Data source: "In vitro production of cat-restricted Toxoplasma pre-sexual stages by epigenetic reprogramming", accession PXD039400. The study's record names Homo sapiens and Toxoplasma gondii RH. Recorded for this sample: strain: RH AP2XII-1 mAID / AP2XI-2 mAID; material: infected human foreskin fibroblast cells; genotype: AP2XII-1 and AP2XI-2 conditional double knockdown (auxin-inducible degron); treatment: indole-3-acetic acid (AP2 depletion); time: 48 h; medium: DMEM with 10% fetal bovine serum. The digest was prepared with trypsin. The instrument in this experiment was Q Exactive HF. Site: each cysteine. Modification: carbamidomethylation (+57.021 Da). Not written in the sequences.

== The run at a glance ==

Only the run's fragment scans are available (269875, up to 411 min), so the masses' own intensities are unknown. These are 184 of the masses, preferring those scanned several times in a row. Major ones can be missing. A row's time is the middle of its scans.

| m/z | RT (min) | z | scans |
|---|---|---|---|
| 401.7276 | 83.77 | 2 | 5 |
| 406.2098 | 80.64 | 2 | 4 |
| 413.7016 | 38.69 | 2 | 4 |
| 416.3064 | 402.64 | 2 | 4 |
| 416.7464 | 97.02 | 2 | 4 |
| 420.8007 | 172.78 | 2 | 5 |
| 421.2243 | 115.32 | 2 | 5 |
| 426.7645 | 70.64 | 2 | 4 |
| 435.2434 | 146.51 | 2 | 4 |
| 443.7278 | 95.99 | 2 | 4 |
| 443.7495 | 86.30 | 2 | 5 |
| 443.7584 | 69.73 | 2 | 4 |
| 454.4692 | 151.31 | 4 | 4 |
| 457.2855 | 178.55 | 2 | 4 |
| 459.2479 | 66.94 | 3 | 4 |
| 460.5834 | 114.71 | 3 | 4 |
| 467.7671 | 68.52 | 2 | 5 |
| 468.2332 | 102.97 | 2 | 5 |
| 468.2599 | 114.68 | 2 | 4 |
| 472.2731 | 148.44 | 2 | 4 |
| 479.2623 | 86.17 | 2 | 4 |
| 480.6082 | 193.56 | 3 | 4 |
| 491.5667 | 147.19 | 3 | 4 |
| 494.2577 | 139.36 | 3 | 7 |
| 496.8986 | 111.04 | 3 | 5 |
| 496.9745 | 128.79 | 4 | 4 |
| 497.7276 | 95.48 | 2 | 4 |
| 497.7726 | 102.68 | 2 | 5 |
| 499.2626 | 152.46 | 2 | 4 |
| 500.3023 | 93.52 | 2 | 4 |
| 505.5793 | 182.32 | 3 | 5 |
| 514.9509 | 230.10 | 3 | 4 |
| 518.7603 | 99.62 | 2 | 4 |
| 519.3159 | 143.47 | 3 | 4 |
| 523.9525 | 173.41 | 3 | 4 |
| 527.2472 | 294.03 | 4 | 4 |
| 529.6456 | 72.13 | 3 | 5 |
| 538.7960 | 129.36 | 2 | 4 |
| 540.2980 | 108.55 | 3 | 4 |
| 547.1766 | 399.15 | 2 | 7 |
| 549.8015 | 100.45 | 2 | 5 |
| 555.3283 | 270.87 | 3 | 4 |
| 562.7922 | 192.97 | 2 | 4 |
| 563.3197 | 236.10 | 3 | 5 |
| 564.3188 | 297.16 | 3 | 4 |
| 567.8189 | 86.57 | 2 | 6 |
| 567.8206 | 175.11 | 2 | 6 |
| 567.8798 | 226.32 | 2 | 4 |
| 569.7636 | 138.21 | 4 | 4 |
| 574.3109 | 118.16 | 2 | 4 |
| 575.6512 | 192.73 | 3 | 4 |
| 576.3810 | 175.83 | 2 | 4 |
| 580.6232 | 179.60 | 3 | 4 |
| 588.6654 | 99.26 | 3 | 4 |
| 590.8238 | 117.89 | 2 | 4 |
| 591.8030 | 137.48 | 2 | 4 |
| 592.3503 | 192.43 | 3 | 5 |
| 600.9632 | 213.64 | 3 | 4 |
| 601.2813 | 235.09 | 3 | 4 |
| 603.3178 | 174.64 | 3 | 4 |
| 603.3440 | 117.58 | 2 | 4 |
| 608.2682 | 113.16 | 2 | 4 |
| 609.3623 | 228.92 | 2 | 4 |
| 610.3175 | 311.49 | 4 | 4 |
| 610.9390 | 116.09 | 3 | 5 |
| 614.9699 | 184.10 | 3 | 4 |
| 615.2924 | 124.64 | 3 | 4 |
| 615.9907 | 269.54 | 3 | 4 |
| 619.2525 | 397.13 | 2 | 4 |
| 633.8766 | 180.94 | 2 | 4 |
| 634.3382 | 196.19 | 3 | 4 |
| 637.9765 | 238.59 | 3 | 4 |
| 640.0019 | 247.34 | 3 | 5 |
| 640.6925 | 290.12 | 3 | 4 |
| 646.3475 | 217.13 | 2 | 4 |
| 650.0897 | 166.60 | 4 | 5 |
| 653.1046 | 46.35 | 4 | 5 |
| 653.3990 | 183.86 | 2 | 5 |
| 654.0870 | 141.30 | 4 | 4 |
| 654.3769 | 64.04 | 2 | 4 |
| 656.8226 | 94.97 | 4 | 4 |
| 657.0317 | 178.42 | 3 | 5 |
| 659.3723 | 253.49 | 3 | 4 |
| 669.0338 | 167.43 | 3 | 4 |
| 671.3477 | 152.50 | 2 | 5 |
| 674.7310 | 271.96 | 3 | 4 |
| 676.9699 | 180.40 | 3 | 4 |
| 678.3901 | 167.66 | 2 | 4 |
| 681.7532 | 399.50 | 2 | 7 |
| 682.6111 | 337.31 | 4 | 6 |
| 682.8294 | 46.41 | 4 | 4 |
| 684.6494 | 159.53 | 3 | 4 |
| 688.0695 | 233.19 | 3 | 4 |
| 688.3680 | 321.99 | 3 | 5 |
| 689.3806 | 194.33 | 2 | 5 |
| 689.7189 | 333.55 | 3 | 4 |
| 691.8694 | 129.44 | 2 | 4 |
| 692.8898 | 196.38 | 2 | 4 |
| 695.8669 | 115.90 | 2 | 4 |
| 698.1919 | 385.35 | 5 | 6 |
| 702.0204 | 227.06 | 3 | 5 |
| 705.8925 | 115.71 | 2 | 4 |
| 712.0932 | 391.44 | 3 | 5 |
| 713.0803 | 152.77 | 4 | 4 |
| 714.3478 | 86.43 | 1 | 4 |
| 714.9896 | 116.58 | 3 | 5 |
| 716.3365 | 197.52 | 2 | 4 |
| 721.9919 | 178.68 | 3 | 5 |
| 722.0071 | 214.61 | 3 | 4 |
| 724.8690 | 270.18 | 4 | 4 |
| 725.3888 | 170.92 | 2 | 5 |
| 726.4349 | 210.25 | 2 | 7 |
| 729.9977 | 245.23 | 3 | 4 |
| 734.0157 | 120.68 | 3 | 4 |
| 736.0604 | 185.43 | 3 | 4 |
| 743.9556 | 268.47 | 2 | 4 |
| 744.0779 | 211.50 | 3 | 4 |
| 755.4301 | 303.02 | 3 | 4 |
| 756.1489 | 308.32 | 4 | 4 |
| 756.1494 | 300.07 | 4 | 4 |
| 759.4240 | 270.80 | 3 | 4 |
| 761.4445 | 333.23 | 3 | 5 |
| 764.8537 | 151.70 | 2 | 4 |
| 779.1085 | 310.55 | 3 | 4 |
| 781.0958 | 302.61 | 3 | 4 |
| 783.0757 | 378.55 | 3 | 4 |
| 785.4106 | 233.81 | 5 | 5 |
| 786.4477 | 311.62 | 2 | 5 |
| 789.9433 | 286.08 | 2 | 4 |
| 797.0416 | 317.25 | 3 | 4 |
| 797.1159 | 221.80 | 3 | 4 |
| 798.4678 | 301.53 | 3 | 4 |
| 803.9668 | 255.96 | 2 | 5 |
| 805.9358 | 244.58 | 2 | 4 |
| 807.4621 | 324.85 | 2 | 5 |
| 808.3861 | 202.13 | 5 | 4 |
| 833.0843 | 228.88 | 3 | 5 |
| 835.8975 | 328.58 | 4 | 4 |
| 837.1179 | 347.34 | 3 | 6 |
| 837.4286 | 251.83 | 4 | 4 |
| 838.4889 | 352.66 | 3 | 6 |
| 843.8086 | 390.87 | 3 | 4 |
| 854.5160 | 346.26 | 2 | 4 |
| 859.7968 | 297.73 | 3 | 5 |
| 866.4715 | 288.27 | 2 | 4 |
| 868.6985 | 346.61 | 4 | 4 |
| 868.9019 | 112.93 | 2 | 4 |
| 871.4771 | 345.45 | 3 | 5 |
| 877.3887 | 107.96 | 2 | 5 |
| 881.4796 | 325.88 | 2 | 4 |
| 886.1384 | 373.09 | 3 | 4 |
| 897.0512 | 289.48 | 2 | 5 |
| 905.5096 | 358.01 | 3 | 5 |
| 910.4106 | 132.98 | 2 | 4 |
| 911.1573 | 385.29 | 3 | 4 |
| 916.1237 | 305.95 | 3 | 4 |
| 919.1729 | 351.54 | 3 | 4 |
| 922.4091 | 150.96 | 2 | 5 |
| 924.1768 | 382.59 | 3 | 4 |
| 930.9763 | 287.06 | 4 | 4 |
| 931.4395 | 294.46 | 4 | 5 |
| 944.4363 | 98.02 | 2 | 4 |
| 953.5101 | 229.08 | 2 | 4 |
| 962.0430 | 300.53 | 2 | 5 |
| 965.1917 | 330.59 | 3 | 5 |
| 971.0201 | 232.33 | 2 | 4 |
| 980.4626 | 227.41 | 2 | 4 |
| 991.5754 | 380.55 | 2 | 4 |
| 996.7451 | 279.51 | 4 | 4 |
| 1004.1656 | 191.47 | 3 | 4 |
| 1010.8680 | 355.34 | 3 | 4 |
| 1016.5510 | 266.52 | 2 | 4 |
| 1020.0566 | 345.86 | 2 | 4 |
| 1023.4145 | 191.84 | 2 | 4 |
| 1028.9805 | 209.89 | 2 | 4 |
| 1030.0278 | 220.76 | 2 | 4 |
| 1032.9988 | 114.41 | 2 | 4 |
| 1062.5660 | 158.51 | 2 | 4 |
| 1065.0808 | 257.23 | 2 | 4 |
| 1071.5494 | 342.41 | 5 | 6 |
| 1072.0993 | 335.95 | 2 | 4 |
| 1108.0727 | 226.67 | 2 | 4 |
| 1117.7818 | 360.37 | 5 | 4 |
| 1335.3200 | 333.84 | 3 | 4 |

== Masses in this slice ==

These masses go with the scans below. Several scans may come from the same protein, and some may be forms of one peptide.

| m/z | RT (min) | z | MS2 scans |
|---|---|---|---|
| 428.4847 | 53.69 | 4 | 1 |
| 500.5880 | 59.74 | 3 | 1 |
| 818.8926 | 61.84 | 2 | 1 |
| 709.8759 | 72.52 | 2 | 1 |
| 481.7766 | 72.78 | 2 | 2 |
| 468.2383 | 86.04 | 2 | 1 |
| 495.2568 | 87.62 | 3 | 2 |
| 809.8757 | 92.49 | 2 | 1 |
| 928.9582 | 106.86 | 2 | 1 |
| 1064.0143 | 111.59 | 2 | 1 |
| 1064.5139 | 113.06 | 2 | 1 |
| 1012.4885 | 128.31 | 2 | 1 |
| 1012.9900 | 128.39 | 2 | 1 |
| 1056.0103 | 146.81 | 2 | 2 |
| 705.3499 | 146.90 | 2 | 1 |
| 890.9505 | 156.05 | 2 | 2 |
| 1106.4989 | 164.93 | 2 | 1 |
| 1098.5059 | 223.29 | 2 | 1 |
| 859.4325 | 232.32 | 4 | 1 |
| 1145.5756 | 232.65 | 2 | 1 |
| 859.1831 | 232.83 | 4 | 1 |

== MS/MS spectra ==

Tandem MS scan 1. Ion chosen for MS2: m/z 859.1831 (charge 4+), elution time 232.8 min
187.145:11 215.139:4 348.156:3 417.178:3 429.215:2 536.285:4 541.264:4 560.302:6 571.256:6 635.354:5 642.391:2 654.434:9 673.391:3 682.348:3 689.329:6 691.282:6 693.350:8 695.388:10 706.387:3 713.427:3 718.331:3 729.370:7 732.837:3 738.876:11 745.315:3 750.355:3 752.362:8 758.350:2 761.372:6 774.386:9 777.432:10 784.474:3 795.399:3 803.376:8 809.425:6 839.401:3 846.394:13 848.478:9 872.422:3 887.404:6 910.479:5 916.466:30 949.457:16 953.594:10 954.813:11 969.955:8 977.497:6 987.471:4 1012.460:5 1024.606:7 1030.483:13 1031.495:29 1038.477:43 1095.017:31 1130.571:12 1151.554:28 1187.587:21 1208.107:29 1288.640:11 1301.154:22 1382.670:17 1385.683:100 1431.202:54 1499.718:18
Fragment assignments: 187.145 = a(2); 215.139 = b(2); 348.156 = PYS internal; 560.302 = y(4); 673.391 = PYSVLL internal; 689.329 = y(5); 693.350 = y(12)^2+; 750.355 = y(13)^2+; 803.376 = y(6); 916.466 = y(7); 969.955 = y(17)^2+; 1031.495 = y(8); 1038.477 = y(18)^2+; 1095.017 = y(19)^2+; 1130.571 = y(9); 1151.554 = y(20)^2+; 1187.587 = y(10); 1208.107 = y(21)^2+; 1288.640 = y(11); 1301.154 = y(23)^2+; 1382.670 = y(24)^2+; 1385.683 = y(12); 1431.202 = y(25)^2+; 1499.718 = y(13)
Top hit: TLESAAPYSVLLLHACAHNPTGVDLNEAQWR [almost certain]
Source protein: Aspartate aminotransferase (TGVEG_248600, A0A125YKR6, Toxoplasma gondii)

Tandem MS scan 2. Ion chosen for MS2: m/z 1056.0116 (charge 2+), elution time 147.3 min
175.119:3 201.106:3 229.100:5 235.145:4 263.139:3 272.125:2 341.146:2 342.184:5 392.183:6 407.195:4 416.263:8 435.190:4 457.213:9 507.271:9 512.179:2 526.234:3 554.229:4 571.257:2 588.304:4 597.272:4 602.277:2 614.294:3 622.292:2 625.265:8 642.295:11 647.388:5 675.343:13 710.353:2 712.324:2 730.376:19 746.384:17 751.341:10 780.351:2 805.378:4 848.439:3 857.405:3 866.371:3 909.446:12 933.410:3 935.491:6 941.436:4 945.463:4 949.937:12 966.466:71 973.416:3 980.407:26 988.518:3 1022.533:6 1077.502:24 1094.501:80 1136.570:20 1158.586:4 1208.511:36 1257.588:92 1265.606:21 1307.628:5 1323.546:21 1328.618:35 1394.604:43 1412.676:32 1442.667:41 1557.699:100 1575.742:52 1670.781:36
Fragment assignments: 175.119 = y(1); 201.106 = PM-CO internal; 229.100 = PM internal; 342.184 = PMI internal; 416.263 = y(3); 457.213 = PMID internal; 571.257 = PMIDN internal; 642.295 = PMIDNA internal; 675.343 = y(6); 746.384 = y(7); 909.446 = y(8); 941.436 = y(17)-NH3^2+; 949.937 = y(17)^2+; 966.466 = y(9); 1077.502 = y(10)-NH3; 1257.588 = y(11); 1328.618 = y(12); 1442.667 = y(13); 1557.699 = y(14); 1670.781 = y(15)
Top hit: LVPMIDNAYQGYASGDLQR [highly likely]
Source protein: Aspartate aminotransferase (TGVEG_248600, A0A125YKR6, Toxoplasma gondii)
Further peaks fit a co-eluting peptide: VGDYVYFENSSSNPYLVR, 2+, precursor 1055.00. Ions: 272.125 = b(3); 435.190 = b(4); 647.388 = y(5); 935.491 = y(8); 1022.533 = y(9); 1136.570 = y(10); 1265.606 = y(11); 1412.676 = y(12); 1575.742 = y(13)

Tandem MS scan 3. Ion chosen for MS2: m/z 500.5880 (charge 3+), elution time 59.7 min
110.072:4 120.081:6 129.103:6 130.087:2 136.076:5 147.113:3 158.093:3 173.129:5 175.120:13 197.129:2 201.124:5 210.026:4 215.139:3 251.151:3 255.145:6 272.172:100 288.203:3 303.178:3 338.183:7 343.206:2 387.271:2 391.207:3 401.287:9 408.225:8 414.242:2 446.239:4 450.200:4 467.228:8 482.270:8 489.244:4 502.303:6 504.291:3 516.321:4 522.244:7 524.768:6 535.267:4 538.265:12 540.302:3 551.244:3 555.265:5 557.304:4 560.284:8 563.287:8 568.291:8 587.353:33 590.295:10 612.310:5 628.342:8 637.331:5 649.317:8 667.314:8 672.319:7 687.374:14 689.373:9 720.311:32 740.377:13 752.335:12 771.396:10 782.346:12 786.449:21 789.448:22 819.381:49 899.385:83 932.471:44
Fragment assignments: 110.072 = immonium H; 158.093 = y(1)-NH3; 175.120 = y(1); 489.244 = y(4); 535.267 = y(9)^2+; 540.302 = a(5); 560.284 = y(5); 563.287 = b(10)^2+; 568.291 = b(5); 590.295 = b(11)-NH3^2+; 720.311 = y(6); 819.381 = y(7); 932.471 = y(8)
Top hit: IGM(+15.99)LHIVCANAER [almost certain]
Source protein: Aspartate aminotransferase (TGVEG_248600, A0A125YKR6, Toxoplasma gondii)

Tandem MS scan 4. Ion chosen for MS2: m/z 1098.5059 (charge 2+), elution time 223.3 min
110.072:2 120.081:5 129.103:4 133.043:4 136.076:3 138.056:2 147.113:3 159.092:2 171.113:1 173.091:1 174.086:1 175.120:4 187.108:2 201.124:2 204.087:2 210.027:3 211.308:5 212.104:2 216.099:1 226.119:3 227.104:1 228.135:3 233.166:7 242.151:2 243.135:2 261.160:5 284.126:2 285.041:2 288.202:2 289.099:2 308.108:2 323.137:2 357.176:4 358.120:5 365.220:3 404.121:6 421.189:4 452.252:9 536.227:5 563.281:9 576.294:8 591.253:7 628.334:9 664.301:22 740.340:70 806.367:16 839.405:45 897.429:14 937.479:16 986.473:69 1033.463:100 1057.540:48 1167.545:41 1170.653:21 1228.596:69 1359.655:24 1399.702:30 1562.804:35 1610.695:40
Fragment assignments: 120.081 = immonium F; 129.103 = y(1)-H2O; 133.043 = immonium C(cam); 147.113 = y(1); 201.124 = y(2)-NH3; 233.166 = a(2); 261.160 = b(2); 365.220 = y(3); 404.121 = CNE internal; 421.189 = b(3); 452.252 = y(4); 563.281 = y(5)-NH3; 740.340 = y(6); 839.405 = y(7); 986.473 = y(8); 1228.596 = y(10); 1359.655 = y(11)
Top hit: LFCNEGNMELFVCQSFAK isolated at M+2 [highly likely]; alternatively LFCN(+0.98)EGNMELFVCQSFAK isolated at M+1 [less likely]
Either deamidation, or the instrument picked a heavier isotope.
Source protein: Aspartate aminotransferase (TGVEG_248600, A0A125YKR6, Toxoplasma gondii)

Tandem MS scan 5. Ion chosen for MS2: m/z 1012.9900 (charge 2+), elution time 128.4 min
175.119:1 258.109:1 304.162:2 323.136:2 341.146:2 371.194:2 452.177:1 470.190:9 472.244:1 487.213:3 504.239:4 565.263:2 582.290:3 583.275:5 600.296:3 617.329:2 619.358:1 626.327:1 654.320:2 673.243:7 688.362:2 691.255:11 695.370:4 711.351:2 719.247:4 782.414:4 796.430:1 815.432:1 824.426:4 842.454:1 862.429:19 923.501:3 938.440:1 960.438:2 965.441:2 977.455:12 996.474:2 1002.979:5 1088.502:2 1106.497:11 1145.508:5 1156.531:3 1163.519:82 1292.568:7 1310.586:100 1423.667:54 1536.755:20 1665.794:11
Fragment assignments: 175.119 = y(1); 258.109 = QE internal; 304.162 = y(2); 341.146 = b(3)-NH3; 371.194 = QEL internal; 470.190 = b(4)-NH3; 472.244 = TQEL internal; 487.213 = b(4); 504.239 = y(4); 582.290 = b(5)-H2O; 583.275 = b(5)-NH3; 600.296 = b(5); 617.329 = y(5); 688.362 = y(6); 695.370 = b(6)-H2O; 862.429 = y(8); 960.438 = y(9)-NH3; 977.455 = y(9); 1002.979 = prec-H2O^2+; 1106.497 = y(10); 1145.508 = y(11)-H2O; 1163.519 = y(11); 1292.568 = y(12)-H2O; 1310.586 = y(12); 1423.667 = y(13); 1536.755 = y(14); 1665.794 = y(15)
Top hit: QTQELLFGEDSSAIAEER isolated at M+2 [almost certain]
Source protein: Aspartate aminotransferase (TGVEG_248600, A0A125YKR6, Toxoplasma gondii)

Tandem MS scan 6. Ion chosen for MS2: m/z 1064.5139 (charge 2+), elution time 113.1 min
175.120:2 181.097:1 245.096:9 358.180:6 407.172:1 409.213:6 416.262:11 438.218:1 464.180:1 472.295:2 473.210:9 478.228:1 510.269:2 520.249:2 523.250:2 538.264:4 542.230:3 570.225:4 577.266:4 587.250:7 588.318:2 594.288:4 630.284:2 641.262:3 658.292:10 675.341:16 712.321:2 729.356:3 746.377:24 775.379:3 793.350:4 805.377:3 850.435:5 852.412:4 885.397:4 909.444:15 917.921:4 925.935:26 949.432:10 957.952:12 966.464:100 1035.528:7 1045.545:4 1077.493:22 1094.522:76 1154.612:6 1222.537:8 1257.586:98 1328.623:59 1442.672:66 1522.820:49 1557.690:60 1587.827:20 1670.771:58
Fragment assignments: 175.120 = y(1); 245.096 = PM(+15.99) internal; 358.180 = PM(+15.99)I internal; 416.262 = y(3); 464.180 = DNAY internal; 473.210 = PM(+15.99)ID internal; 587.250 = PM(+15.99)IDN internal; 588.318 = y(5); 675.341 = y(6); 729.356 = y(7)-NH3; 746.377 = y(7); 909.444 = y(8); 949.432 = y(9)-NH3; 966.464 = y(9); 1077.493 = y(10)-NH3; 1094.522 = y(10); 1257.586 = y(11); 1328.623 = y(12); 1442.672 = y(13); 1557.690 = y(14); 1670.771 = y(15)
Top hit: LVPM(+15.99)IDNAYQGYASGDLQR isolated at M+1 [almost certain]
Source protein: Aspartate aminotransferase (TGVEG_248600, A0A125YKR6, Toxoplasma gondii)

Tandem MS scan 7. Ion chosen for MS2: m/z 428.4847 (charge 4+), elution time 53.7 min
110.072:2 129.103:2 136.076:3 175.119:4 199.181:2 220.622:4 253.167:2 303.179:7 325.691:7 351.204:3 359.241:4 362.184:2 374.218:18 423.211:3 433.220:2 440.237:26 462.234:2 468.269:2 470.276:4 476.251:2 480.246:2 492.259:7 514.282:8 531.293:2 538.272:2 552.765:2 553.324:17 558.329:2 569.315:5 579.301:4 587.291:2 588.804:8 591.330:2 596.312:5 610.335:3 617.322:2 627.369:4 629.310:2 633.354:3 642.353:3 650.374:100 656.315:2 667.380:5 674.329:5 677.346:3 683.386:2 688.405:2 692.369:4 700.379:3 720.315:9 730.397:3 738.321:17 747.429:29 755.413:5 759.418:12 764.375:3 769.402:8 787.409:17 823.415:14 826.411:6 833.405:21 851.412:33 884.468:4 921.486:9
Fragment assignments: 110.072 = immonium H; 136.076 = immonium Y; 175.119 = y(1); 199.181 = a(2); 220.622 = y(4)^2+; 303.179 = y(3); 325.691 = y(6)^2+; 374.218 = y(7)^2+; 423.211 = y(4)-NH3; 440.237 = y(4); 514.282 = IRPM(+15.99) internal; 553.324 = y(5); 610.335 = b(5)-NH3; 627.369 = b(5); 633.354 = y(6)-NH3; 650.374 = y(6); 656.315 = y(12)-NH3^2+; 730.397 = y(7)-NH3; 747.429 = y(7); 921.486 = y(9)
Top hit: IIRPM(+15.99)YSSPPLHGAR [almost certain]
Source protein: Aspartate aminotransferase (TGVEG_248600, A0A125YKR6, Toxoplasma gondii)

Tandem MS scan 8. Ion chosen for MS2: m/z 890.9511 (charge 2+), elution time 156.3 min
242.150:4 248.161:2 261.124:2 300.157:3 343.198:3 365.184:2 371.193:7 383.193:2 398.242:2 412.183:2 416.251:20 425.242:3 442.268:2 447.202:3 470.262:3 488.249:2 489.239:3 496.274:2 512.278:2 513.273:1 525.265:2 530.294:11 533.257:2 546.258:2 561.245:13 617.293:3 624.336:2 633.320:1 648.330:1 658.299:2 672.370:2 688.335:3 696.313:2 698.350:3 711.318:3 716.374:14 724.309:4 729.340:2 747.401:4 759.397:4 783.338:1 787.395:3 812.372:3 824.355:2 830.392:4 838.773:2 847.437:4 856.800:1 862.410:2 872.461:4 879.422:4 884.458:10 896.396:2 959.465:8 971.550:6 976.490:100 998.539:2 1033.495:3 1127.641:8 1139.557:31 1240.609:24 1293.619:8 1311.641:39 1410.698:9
Fragment assignments: 242.150 = b(3); 248.161 = y(2); 261.124 = YP internal; 300.157 = GLE internal; 343.198 = a(4); 371.193 = b(4); 398.242 = y(4)-H2O; 416.251 = y(4); 442.268 = a(5); 447.202 = PYW internal; 470.262 = b(5); 513.273 = y(5)-NH3; 530.294 = y(5); 561.245 = PYWN internal; 624.336 = b(7)-H2O; 658.299 = PYWNP internal; 716.374 = y(6); 729.340 = PYWNPA internal; 787.395 = b(8)-H2O; 862.410 = y(7)-NH3; 884.458 = b(9)-H2O; 959.465 = y(8)-NH3; 976.490 = y(8); 1139.557 = y(9); 1240.609 = y(10); 1293.619 = y(11)-H2O; 1311.641 = y(11); 1410.698 = y(12)
Top hit: AGLEVATYPYWNPATK [almost certain]
Source protein: Aspartate aminotransferase (TGVEG_248600, A0A125YKR6, Toxoplasma gondii)

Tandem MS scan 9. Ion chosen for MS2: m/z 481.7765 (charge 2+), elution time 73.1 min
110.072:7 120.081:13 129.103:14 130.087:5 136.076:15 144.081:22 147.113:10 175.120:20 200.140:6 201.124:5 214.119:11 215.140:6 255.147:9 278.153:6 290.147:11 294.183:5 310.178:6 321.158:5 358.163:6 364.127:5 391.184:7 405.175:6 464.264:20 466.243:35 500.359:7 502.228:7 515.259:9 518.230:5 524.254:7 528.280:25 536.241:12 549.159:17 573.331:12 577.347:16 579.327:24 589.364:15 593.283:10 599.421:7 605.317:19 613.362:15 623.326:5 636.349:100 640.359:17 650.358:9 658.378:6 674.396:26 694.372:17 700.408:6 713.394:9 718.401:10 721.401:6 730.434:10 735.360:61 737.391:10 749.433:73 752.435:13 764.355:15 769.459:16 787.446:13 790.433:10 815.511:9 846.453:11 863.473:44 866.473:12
Fragment assignments: 136.076 = immonium Y; 175.120 = y(1); 214.119 = b(2); 310.178 = b(3)-NH3; 321.158 = y(2)-NH3; 466.243 = y(4); 579.327 = y(5); 636.349 = y(6); 749.433 = y(7); 846.453 = y(8)-NH3; 863.473 = y(8)
Top hit: VNLGIGAYR [almost certain]
Source protein: Aspartate aminotransferase (TGVEG_248600, A0A125YKR6, Toxoplasma gondii)

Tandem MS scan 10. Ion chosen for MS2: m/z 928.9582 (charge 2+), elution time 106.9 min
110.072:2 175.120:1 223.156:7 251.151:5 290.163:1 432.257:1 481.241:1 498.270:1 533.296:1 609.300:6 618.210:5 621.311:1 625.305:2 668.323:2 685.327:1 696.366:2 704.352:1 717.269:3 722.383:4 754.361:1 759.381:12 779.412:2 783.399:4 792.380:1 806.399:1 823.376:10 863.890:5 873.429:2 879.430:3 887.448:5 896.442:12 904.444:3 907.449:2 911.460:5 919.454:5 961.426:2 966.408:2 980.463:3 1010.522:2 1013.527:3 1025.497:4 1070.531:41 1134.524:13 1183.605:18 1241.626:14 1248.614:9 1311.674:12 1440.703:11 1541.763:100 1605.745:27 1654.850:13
Fragment assignments: 110.072 = immonium H; 175.120 = y(1); 223.156 = a(2); 251.151 = b(2); 432.257 = y(4); 481.241 = b(4); 609.300 = b(5); 696.366 = y(6); 722.383 = b(6); 779.412 = b(7); 783.399 = y(7); 919.454 = prec-H2O^2+; 1070.531 = y(10)-CH4SO; 1134.524 = y(10); 1183.605 = y(11)-CH4SO; 1311.674 = y(12)-CH4SO; 1440.703 = y(13)-CH4SO; 1541.763 = y(14)-CH4SO; 1605.745 = y(14); 1654.850 = y(15)-CH4SO
Top hit: HITEQIGM(+15.99)FSYTGLSR isolated at M+1 [almost certain]
Source protein: Aspartate aminotransferase (TGVEG_248600, A0A125YKR6, Toxoplasma gondii)

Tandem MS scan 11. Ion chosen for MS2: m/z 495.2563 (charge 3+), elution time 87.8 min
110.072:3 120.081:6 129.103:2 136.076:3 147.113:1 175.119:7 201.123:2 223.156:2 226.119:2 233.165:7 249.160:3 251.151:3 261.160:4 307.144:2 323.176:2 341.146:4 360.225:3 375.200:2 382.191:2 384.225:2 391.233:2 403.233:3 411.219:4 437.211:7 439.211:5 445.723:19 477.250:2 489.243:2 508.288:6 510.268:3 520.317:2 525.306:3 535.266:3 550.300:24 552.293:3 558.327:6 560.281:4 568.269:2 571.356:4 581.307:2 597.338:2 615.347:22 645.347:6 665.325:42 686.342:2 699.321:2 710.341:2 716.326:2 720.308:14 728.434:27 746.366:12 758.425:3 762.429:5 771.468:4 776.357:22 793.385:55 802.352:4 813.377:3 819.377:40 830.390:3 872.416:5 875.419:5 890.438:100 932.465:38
Against scan 3, this peptide measures about 16.00 Da lighter. Recurring here: that scan's y(1), y(4), y(5), y(6), y(7), y(8) and y(9)^2+. Shifted by that mass: scan 3's b(5) to 552.293.
Fragment assignments: 110.072 = immonium H; 175.119 = y(1); 375.200 = y(3); 382.191 = MLH internal; 439.211 = GMLH internal; 489.243 = y(4); 535.266 = y(9)^2+; 552.293 = b(5); 560.281 = y(5); 720.308 = y(6); 802.352 = y(7)-NH3; 819.377 = y(7); 932.465 = y(8)
Top hit: IGMLHIVCANAER [almost certain]
Source protein: Aspartate aminotransferase (TGVEG_248600, A0A125YKR6, Toxoplasma gondii)

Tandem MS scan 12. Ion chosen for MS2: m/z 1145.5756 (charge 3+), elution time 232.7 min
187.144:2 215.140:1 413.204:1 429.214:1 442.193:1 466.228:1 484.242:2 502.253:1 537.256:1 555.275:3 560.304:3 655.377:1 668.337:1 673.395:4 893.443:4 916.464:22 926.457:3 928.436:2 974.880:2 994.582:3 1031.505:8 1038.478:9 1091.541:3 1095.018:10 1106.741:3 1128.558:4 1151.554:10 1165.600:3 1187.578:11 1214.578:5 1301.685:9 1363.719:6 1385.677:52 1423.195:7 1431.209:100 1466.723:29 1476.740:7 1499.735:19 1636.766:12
Fragment assignments: 187.144 = a(2); 215.140 = b(2); 413.204 = b(4)-H2O; 484.242 = b(5)-H2O; 502.253 = b(5); 555.275 = b(6)-H2O; 560.304 = y(4); 673.395 = PYSVLL internal; 916.464 = y(7); 1031.505 = y(8); 1038.478 = y(18)^2+; 1095.018 = y(19)^2+; 1151.554 = y(20)^2+; 1187.578 = y(10); 1385.677 = y(12); 1431.209 = y(25)^2+; 1466.723 = y(26)^2+; 1499.735 = y(13); 1636.766 = y(14)
Top hit: TLESAAPYSVLLLHACAHNPTGVDLNEAQWR isolated at M+1 [highly likely]
Source protein: Aspartate aminotransferase (TGVEG_248600, A0A125YKR6, Toxoplasma gondii)

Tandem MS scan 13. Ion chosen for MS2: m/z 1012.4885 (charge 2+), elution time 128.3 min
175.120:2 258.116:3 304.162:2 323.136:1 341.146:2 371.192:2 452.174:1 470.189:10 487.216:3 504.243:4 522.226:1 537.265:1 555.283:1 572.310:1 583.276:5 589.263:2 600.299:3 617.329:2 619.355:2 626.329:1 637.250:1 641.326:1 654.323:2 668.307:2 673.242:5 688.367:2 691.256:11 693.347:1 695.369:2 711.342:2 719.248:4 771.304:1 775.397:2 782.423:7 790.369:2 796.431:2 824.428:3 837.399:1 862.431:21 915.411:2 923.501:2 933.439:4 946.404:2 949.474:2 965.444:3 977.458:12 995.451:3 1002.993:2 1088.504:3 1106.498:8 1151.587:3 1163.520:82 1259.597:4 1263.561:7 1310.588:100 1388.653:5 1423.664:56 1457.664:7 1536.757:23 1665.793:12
Fragment assignments: 175.120 = y(1); 304.162 = y(2); 341.146 = b(3)-NH3; 371.192 = QEL internal; 470.189 = b(4)-NH3; 487.216 = b(4); 504.243 = y(4); 583.276 = b(5)-NH3; 600.299 = b(5); 617.329 = y(5); 688.367 = y(6); 695.369 = b(6)-H2O; 775.397 = y(7); 862.431 = y(8); 977.458 = y(9); 1106.498 = y(10); 1163.520 = y(11); 1310.588 = y(12); 1423.664 = y(13); 1536.757 = y(14); 1665.793 = y(15)
Top hit: QTQELLFGEDSSAIAEER isolated at M+1 [almost certain]
Source protein: Aspartate aminotransferase (TGVEG_248600, A0A125YKR6, Toxoplasma gondii)

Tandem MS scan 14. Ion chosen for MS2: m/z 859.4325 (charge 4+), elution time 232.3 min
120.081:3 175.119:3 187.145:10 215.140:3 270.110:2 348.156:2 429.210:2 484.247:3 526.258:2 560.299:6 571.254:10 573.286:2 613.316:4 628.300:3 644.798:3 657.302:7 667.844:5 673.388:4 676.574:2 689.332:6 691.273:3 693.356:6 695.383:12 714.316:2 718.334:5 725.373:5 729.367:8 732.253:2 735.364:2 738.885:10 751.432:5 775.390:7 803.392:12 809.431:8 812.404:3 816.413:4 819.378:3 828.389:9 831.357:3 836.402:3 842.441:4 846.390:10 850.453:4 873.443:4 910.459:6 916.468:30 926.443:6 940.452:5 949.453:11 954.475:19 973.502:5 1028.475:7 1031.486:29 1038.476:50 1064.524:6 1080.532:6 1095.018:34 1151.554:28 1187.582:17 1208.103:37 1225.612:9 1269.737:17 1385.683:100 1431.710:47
Fragment assignments: 175.119 = y(1); 187.145 = a(2); 215.140 = b(2); 348.156 = PYS internal; 484.247 = b(5)-H2O; 560.299 = y(4); 573.286 = b(6); 673.388 = PYSVLL internal; 689.332 = y(5); 693.356 = y(12)^2+; 803.392 = y(6); 916.468 = y(7); 954.475 = y(25)^3+; 1031.486 = y(8); 1038.476 = y(18)^2+; 1064.524 = b(20)-H2O^2+; 1095.018 = y(19)^2+; 1151.554 = y(20)^2+; 1187.582 = y(10); 1208.103 = y(21)^2+; 1385.683 = y(12)
Top hit: TLESAAPYSVLLLHACAHNPTGVDLNEAQWR isolated at M+1 [highly likely]
Source protein: Aspartate aminotransferase (TGVEG_248600, A0A125YKR6, Toxoplasma gondii)

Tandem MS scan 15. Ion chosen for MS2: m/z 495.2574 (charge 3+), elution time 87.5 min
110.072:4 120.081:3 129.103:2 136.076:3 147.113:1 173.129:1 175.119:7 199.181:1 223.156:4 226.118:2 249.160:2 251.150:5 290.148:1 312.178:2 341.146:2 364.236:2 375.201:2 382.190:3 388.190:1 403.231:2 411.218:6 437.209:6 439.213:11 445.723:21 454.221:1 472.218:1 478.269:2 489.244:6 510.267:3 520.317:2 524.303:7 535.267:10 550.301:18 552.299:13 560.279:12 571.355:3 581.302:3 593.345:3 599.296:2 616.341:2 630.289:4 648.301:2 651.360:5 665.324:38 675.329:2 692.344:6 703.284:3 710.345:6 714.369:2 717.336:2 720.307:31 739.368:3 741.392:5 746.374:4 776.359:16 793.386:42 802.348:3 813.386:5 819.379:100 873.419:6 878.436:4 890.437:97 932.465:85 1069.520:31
Same precursor as scan 11 and at about the same time. Shared peaks include that scan's y(1), y(3), y(4), y(5), y(6), y(7), y(8) and y(9)^2+.
Fragment assignments: 110.072 = immonium H; 175.119 = y(1); 223.156 = LH-CO internal; 251.150 = LH internal; 364.236 = LHI internal; 375.201 = y(3); 382.190 = MLH internal; 439.213 = GMLH internal; 472.218 = y(4)-NH3; 489.244 = y(4); 524.303 = a(5); 535.267 = y(9)^2+; 552.299 = b(5); 560.279 = y(5); 703.284 = y(6)-NH3; 720.307 = y(6); 802.348 = y(7)-NH3; 819.379 = y(7); 932.465 = y(8); 1069.520 = y(9)
Top hit: IGMLHIVCANAER [almost certain]
Source protein: Aspartate aminotransferase (TGVEG_248600, A0A125YKR6, Toxoplasma gondii)

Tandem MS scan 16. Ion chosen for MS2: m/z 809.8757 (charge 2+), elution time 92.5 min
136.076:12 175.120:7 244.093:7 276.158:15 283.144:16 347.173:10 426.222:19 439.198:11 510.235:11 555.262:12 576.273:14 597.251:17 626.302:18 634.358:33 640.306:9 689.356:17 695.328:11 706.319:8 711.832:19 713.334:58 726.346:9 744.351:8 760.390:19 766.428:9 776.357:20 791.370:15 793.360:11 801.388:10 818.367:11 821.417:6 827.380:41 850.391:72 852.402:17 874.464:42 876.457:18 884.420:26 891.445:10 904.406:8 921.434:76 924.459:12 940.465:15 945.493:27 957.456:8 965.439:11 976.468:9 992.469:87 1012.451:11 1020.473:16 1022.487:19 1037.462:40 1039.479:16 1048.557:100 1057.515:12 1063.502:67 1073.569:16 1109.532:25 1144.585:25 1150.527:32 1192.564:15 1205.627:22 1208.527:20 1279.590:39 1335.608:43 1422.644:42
Fragment assignments: 136.076 = immonium Y; 576.273 = y(10)^2+; 597.251 = b(5); 634.358 = y(5); 640.306 = y(11)^2+; 891.445 = y(8); 1022.487 = y(9); 1279.590 = y(11)
Top hit: (-17.03)-QVEQEMAADPNLYK [highly likely]
Source protein: Aspartate aminotransferase (TGVEG_248600, A0A125YKR6, Toxoplasma gondii)

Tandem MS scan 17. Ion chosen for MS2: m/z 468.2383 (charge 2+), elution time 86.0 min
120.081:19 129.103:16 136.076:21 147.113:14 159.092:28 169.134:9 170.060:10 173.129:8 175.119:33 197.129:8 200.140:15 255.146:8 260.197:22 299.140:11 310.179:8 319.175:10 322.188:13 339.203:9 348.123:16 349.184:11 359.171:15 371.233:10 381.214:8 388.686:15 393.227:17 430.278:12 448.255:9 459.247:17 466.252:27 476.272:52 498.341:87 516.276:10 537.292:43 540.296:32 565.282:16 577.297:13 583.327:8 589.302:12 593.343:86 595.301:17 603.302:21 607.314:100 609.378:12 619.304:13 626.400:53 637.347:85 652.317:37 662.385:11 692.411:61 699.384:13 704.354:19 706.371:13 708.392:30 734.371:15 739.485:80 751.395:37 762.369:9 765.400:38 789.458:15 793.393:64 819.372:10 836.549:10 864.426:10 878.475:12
Fragment assignments: 129.103 = y(1)-H2O; 147.113 = y(1); 159.092 = immonium W; 260.197 = y(2); 348.123 = MSE internal; 371.233 = y(3)-H2O; 388.686 = y(6)-NH3^2+; 459.247 = y(4)-NH3; 476.272 = y(4); 589.302 = y(5)-H2O; 607.314 = y(5); 793.393 = y(6); 864.426 = y(7)
Top hit: AAWMSELK [highly likely]
Source protein: Aspartate aminotransferase (TGVEG_248600, A0A125YKR6, Toxoplasma gondii)
Further peaks fit a co-eluting peptide: YYVTIIDAPGHR, 3+, precursor 468.92. Ions: 175.119 = y(1); 466.252 = y(4); 537.292 = y(5); 652.317 = y(6); 765.400 = y(7)

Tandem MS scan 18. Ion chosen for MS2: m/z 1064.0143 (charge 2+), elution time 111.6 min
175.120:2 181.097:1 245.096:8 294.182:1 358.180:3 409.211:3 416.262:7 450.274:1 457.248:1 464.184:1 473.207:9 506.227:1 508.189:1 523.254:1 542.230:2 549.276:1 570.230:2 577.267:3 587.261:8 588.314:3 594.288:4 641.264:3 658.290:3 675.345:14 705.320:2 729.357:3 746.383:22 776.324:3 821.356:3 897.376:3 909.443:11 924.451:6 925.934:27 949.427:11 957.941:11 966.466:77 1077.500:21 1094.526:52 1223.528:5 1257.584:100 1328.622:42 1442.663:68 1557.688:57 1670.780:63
Compared with scan 2, this peptide measures about 16.01 Da heavier. Shared peaks include that scan's y(7), y(8), y(9), y(11), y(12), y(13), y(14) and y(15). Shifted by that mass, divided by the ion's charge: scan 2's y(17)^2+ to 957.941.
Fragment assignments: 175.120 = y(1); 245.096 = PM(+15.99) internal; 358.180 = PM(+15.99)I internal; 416.262 = y(3); 457.248 = b(4); 473.207 = PM(+15.99)ID internal; 588.314 = y(5); 658.290 = PM(+15.99)IDNA internal; 675.345 = y(6); 729.357 = y(7)-NH3; 746.383 = y(7); 909.443 = y(8); 925.934 = y(17)-CH4SO^2+; 949.427 = y(9)-NH3; 957.941 = y(17)^2+; 966.466 = y(9); 1077.500 = y(10)-NH3; 1094.526 = y(10); 1257.584 = y(11); 1328.622 = y(12); 1442.663 = y(13); 1557.688 = y(14); 1670.780 = y(15)
Top hit: LVPM(+15.99)IDNAYQGYASGDLQR [almost certain]
Source protein: Aspartate aminotransferase (TGVEG_248600, A0A125YKR6, Toxoplasma gondii)

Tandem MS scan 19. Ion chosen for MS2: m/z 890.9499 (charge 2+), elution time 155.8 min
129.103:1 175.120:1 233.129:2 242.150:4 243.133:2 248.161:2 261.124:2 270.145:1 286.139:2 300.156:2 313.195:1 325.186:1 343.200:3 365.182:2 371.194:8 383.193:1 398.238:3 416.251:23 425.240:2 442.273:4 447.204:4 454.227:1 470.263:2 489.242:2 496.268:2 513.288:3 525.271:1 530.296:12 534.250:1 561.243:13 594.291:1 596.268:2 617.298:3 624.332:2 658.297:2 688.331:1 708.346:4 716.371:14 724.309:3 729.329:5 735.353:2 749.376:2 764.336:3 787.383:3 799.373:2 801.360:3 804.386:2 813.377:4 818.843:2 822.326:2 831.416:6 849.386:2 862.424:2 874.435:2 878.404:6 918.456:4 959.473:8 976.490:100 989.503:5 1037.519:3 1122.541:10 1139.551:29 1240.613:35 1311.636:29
Same precursor as scan 8. The peaks in common include scan 8's y(2), y(4), y(5), y(6), y(8), y(9), y(10) and y(11).
Fragment assignments: 129.103 = y(1)-H2O; 233.129 = YP-CO internal; 242.150 = b(3); 243.133 = LE internal; 248.161 = y(2); 261.124 = YP internal; 270.145 = PAT internal; 300.156 = GLE internal; 343.200 = a(4); 371.194 = b(4); 398.238 = y(4)-H2O; 416.251 = y(4); 447.204 = PYW internal; 470.263 = b(5); 530.296 = y(5); 561.243 = PYWN internal; 624.332 = b(7)-H2O; 658.297 = PYWNP internal; 716.371 = y(6); 959.473 = y(8)-NH3; 976.490 = y(8); 1122.541 = y(9)-NH3; 1139.551 = y(9); 1240.613 = y(10); 1311.636 = y(11)
Top hit: AGLEVATYPYWNPATK [almost certain]
Source protein: Aspartate aminotransferase (TGVEG_248600, A0A125YKR6, Toxoplasma gondii)

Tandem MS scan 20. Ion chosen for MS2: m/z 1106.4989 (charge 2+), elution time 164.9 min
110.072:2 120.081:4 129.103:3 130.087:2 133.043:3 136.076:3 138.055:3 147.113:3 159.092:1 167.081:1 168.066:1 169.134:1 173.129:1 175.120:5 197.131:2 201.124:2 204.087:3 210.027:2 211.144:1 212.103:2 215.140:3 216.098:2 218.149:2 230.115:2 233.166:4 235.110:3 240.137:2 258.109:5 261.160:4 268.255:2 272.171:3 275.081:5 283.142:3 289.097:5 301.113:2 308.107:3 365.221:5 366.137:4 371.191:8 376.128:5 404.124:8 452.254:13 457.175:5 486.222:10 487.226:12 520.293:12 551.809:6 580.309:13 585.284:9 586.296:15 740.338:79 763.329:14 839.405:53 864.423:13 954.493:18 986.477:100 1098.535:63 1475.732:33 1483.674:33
Fragment assignments: 120.081 = immonium F; 129.103 = y(1)-H2O; 130.087 = y(1)-NH3; 133.043 = immonium C(cam); 147.113 = y(1); 201.124 = y(2)-NH3; 216.098 = QS internal; 218.149 = y(2); 233.166 = a(2); 235.110 = SF internal; 261.160 = b(2); 275.081 = CN internal; 289.097 = CQ internal; 301.113 = NEG internal; 308.107 = FC internal; 365.221 = y(3); 376.128 = CQS internal; 404.124 = CNE internal; 452.254 = y(4); 580.309 = y(5); 740.338 = y(6); 839.405 = y(7); 986.477 = y(8)
Top hit: LFCNEGNM(+15.99)ELFVCQSFAK isolated at M+2 [highly likely]
Source protein: Aspartate aminotransferase (TGVEG_248600, A0A125YKR6, Toxoplasma gondii)

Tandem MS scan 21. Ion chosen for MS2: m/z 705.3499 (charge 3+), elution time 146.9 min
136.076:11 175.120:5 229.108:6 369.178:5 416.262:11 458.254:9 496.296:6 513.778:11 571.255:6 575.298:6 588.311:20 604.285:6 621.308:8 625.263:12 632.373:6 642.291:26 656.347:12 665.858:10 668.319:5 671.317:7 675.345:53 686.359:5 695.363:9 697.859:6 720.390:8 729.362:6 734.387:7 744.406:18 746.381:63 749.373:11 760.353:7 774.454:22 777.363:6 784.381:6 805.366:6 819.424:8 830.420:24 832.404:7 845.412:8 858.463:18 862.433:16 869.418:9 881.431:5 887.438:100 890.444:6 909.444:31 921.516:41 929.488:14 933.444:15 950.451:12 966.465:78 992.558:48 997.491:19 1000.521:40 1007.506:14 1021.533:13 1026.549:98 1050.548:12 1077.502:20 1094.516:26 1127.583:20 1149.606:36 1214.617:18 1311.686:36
Fragment assignments: 136.076 = immonium Y; 175.120 = y(1); 416.262 = y(3); 571.255 = PMIDN internal; 588.311 = y(5); 642.291 = PMIDNA internal; 675.345 = y(6); 746.381 = y(7); 909.444 = y(8); 966.465 = y(9); 1077.502 = y(10)-NH3; 1094.516 = y(10)
Top hit: LVPMIDNAYQGYASGDLQR isolated at M+3 [more likely than not]; alternatively LVPMIDN(+0.98)AYQGYASGDLQR isolated at M+2 [less likely]
Either deamidation, or the instrument picked a heavier isotope.
Source protein: Aspartate aminotransferase (TGVEG_248600, A0A125YKR6, Toxoplasma gondii)

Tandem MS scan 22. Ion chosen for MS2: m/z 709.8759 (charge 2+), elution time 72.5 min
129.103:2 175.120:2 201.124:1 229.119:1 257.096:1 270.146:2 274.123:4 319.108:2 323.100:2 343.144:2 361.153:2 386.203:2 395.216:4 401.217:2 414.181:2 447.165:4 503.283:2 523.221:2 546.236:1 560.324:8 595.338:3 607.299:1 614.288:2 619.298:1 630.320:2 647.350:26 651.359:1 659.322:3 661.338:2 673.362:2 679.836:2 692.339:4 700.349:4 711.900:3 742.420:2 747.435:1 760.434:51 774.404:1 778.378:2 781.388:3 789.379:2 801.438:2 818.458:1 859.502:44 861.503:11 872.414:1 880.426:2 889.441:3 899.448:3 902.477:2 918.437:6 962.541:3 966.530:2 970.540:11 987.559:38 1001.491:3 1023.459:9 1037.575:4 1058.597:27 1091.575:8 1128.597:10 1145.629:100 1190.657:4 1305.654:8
Fragment assignments: 175.120 = y(1); 201.124 = LS internal; 274.123 = b(2); 319.108 = CSA internal; 343.144 = b(3)-H2O; 361.153 = b(3); 386.203 = SAQV internal; 414.181 = b(4)-H2O; 447.165 = CSAQ internal; 630.320 = y(7)-NH3; 647.350 = y(7); 659.322 = b(6); 742.420 = y(8)-H2O; 760.434 = y(8); 859.502 = y(9); 970.540 = y(10)-NH3; 987.559 = y(10); 1058.597 = y(11); 1128.597 = y(12)-NH3; 1145.629 = y(12); 1305.654 = y(13)
Top hit: ICSAQVLSGTGGLR [almost certain]
Source protein: Aspartate aminotransferase (TGVEG_248600, A0A125YKR6, Toxoplasma gondii)

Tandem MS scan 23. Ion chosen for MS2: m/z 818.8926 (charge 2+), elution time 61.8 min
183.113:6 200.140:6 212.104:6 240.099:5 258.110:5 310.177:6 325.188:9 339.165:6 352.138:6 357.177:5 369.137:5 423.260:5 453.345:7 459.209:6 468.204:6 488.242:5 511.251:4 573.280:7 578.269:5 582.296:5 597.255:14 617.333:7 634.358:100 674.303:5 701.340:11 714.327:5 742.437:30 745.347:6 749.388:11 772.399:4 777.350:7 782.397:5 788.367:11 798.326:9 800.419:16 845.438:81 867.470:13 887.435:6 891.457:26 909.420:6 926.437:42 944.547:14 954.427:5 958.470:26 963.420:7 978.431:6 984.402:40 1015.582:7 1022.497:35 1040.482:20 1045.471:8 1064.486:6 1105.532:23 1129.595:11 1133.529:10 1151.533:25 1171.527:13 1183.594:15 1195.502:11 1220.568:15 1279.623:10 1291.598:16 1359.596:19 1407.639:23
Fragment assignments: 200.140 = a(2); 258.110 = AAD internal; 310.177 = y(2); 325.188 = PNL internal; 339.165 = b(3)-H2O; 357.177 = b(3); 423.260 = y(3); 468.204 = b(4)-NH3; 597.255 = b(5)-NH3; 617.333 = y(5)-NH3; 634.358 = y(5); 745.347 = y(13)-H2O^2+; 749.388 = y(6); 891.457 = y(8); 984.402 = b(9)-H2O; 1022.497 = y(9); 1133.529 = y(10)-H2O; 1151.533 = y(10); 1195.502 = b(11)-H2O
Top hit: QVEQEMAADPNLYK isolated at M+1 [almost certain]
Source protein: Aspartate aminotransferase (TGVEG_248600, A0A125YKR6, Toxoplasma gondii)

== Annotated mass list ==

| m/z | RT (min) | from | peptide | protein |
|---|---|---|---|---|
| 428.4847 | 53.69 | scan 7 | IIRPM(+15.99)YSSPPLHGAR | Aspartate aminotransferase (A0A125YKR6) |
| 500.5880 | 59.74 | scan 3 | IGM(+15.99)LHIVCANAER | Aspartate aminotransferase (A0A125YKR6) |
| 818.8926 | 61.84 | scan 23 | QVEQEMAADPNLYK isolated at M+1 | Aspartate aminotransferase (A0A125YKR6) |
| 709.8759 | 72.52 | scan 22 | ICSAQVLSGTGGLR | Aspartate aminotransferase (A0A125YKR6) |
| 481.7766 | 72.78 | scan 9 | VNLGIGAYR | Aspartate aminotransferase (A0A125YKR6) |
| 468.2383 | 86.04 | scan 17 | AAWMSELK | Aspartate aminotransferase (A0A125YKR6) |
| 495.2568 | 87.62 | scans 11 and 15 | IGMLHIVCANAER | Aspartate aminotransferase (A0A125YKR6) |
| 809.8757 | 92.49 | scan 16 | (-17.03)-QVEQEMAADPNLYK | Aspartate aminotransferase (A0A125YKR6) |
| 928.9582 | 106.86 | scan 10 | HITEQIGM(+15.99)FSYTGLSR isolated at M+1 | Aspartate aminotransferase (A0A125YKR6) |
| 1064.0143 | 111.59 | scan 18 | LVPM(+15.99)IDNAYQGYASGDLQR | Aspartate aminotransferase (A0A125YKR6) |
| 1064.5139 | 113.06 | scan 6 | LVPM(+15.99)IDNAYQGYASGDLQR isolated at M+1 | Aspartate aminotransferase (A0A125YKR6) |
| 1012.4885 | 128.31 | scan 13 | QTQELLFGEDSSAIAEER isolated at M+1 | Aspartate aminotransferase (A0A125YKR6) |
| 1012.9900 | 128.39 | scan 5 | QTQELLFGEDSSAIAEER isolated at M+2 | Aspartate aminotransferase (A0A125YKR6) |
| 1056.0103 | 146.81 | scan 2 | LVPMIDNAYQGYASGDLQR | Aspartate aminotransferase (A0A125YKR6) |
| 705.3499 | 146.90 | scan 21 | LVPMIDNAYQGYASGDLQR isolated at M+3 (uncertain) | Aspartate aminotransferase (A0A125YKR6) |
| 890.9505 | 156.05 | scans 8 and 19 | AGLEVATYPYWNPATK | Aspartate aminotransferase (A0A125YKR6) |
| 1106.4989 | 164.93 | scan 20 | LFCNEGNM(+15.99)ELFVCQSFAK isolated at M+2 | Aspartate aminotransferase (A0A125YKR6) |
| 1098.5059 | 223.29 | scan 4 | LFCNEGNMELFVCQSFAK isolated at M+2 | Aspartate aminotransferase (A0A125YKR6) |
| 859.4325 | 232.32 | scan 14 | TLESAAPYSVLLLHACAHNPTGVDLNEAQWR isolated at M+1 | Aspartate aminotransferase (A0A125YKR6) |
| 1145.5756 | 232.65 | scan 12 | TLESAAPYSVLLLHACAHNPTGVDLNEAQWR isolated at M+1 | Aspartate aminotransferase (A0A125YKR6) |
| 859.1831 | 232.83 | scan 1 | TLESAAPYSVLLLHACAHNPTGVDLNEAQWR | Aspartate aminotransferase (A0A125YKR6) |

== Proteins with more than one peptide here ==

- Scans 1, 2, 3, 4, 5, 6, 7, 8, 9, 10, 11, 12, 13, 14, 15, 16, 17, 18, 19, 20, 21, 22 and 23: 12 peptides of Aspartate aminotransferase (TGVEG_248600, A0A125YKR6, Toxoplasma gondii). These scans cover residues 220-228, 242-255, 269-300, 333-348, 358-388, 399-417, 424-441, 450-462, 473-487, 500-507 and 535-550 of its 597 residues.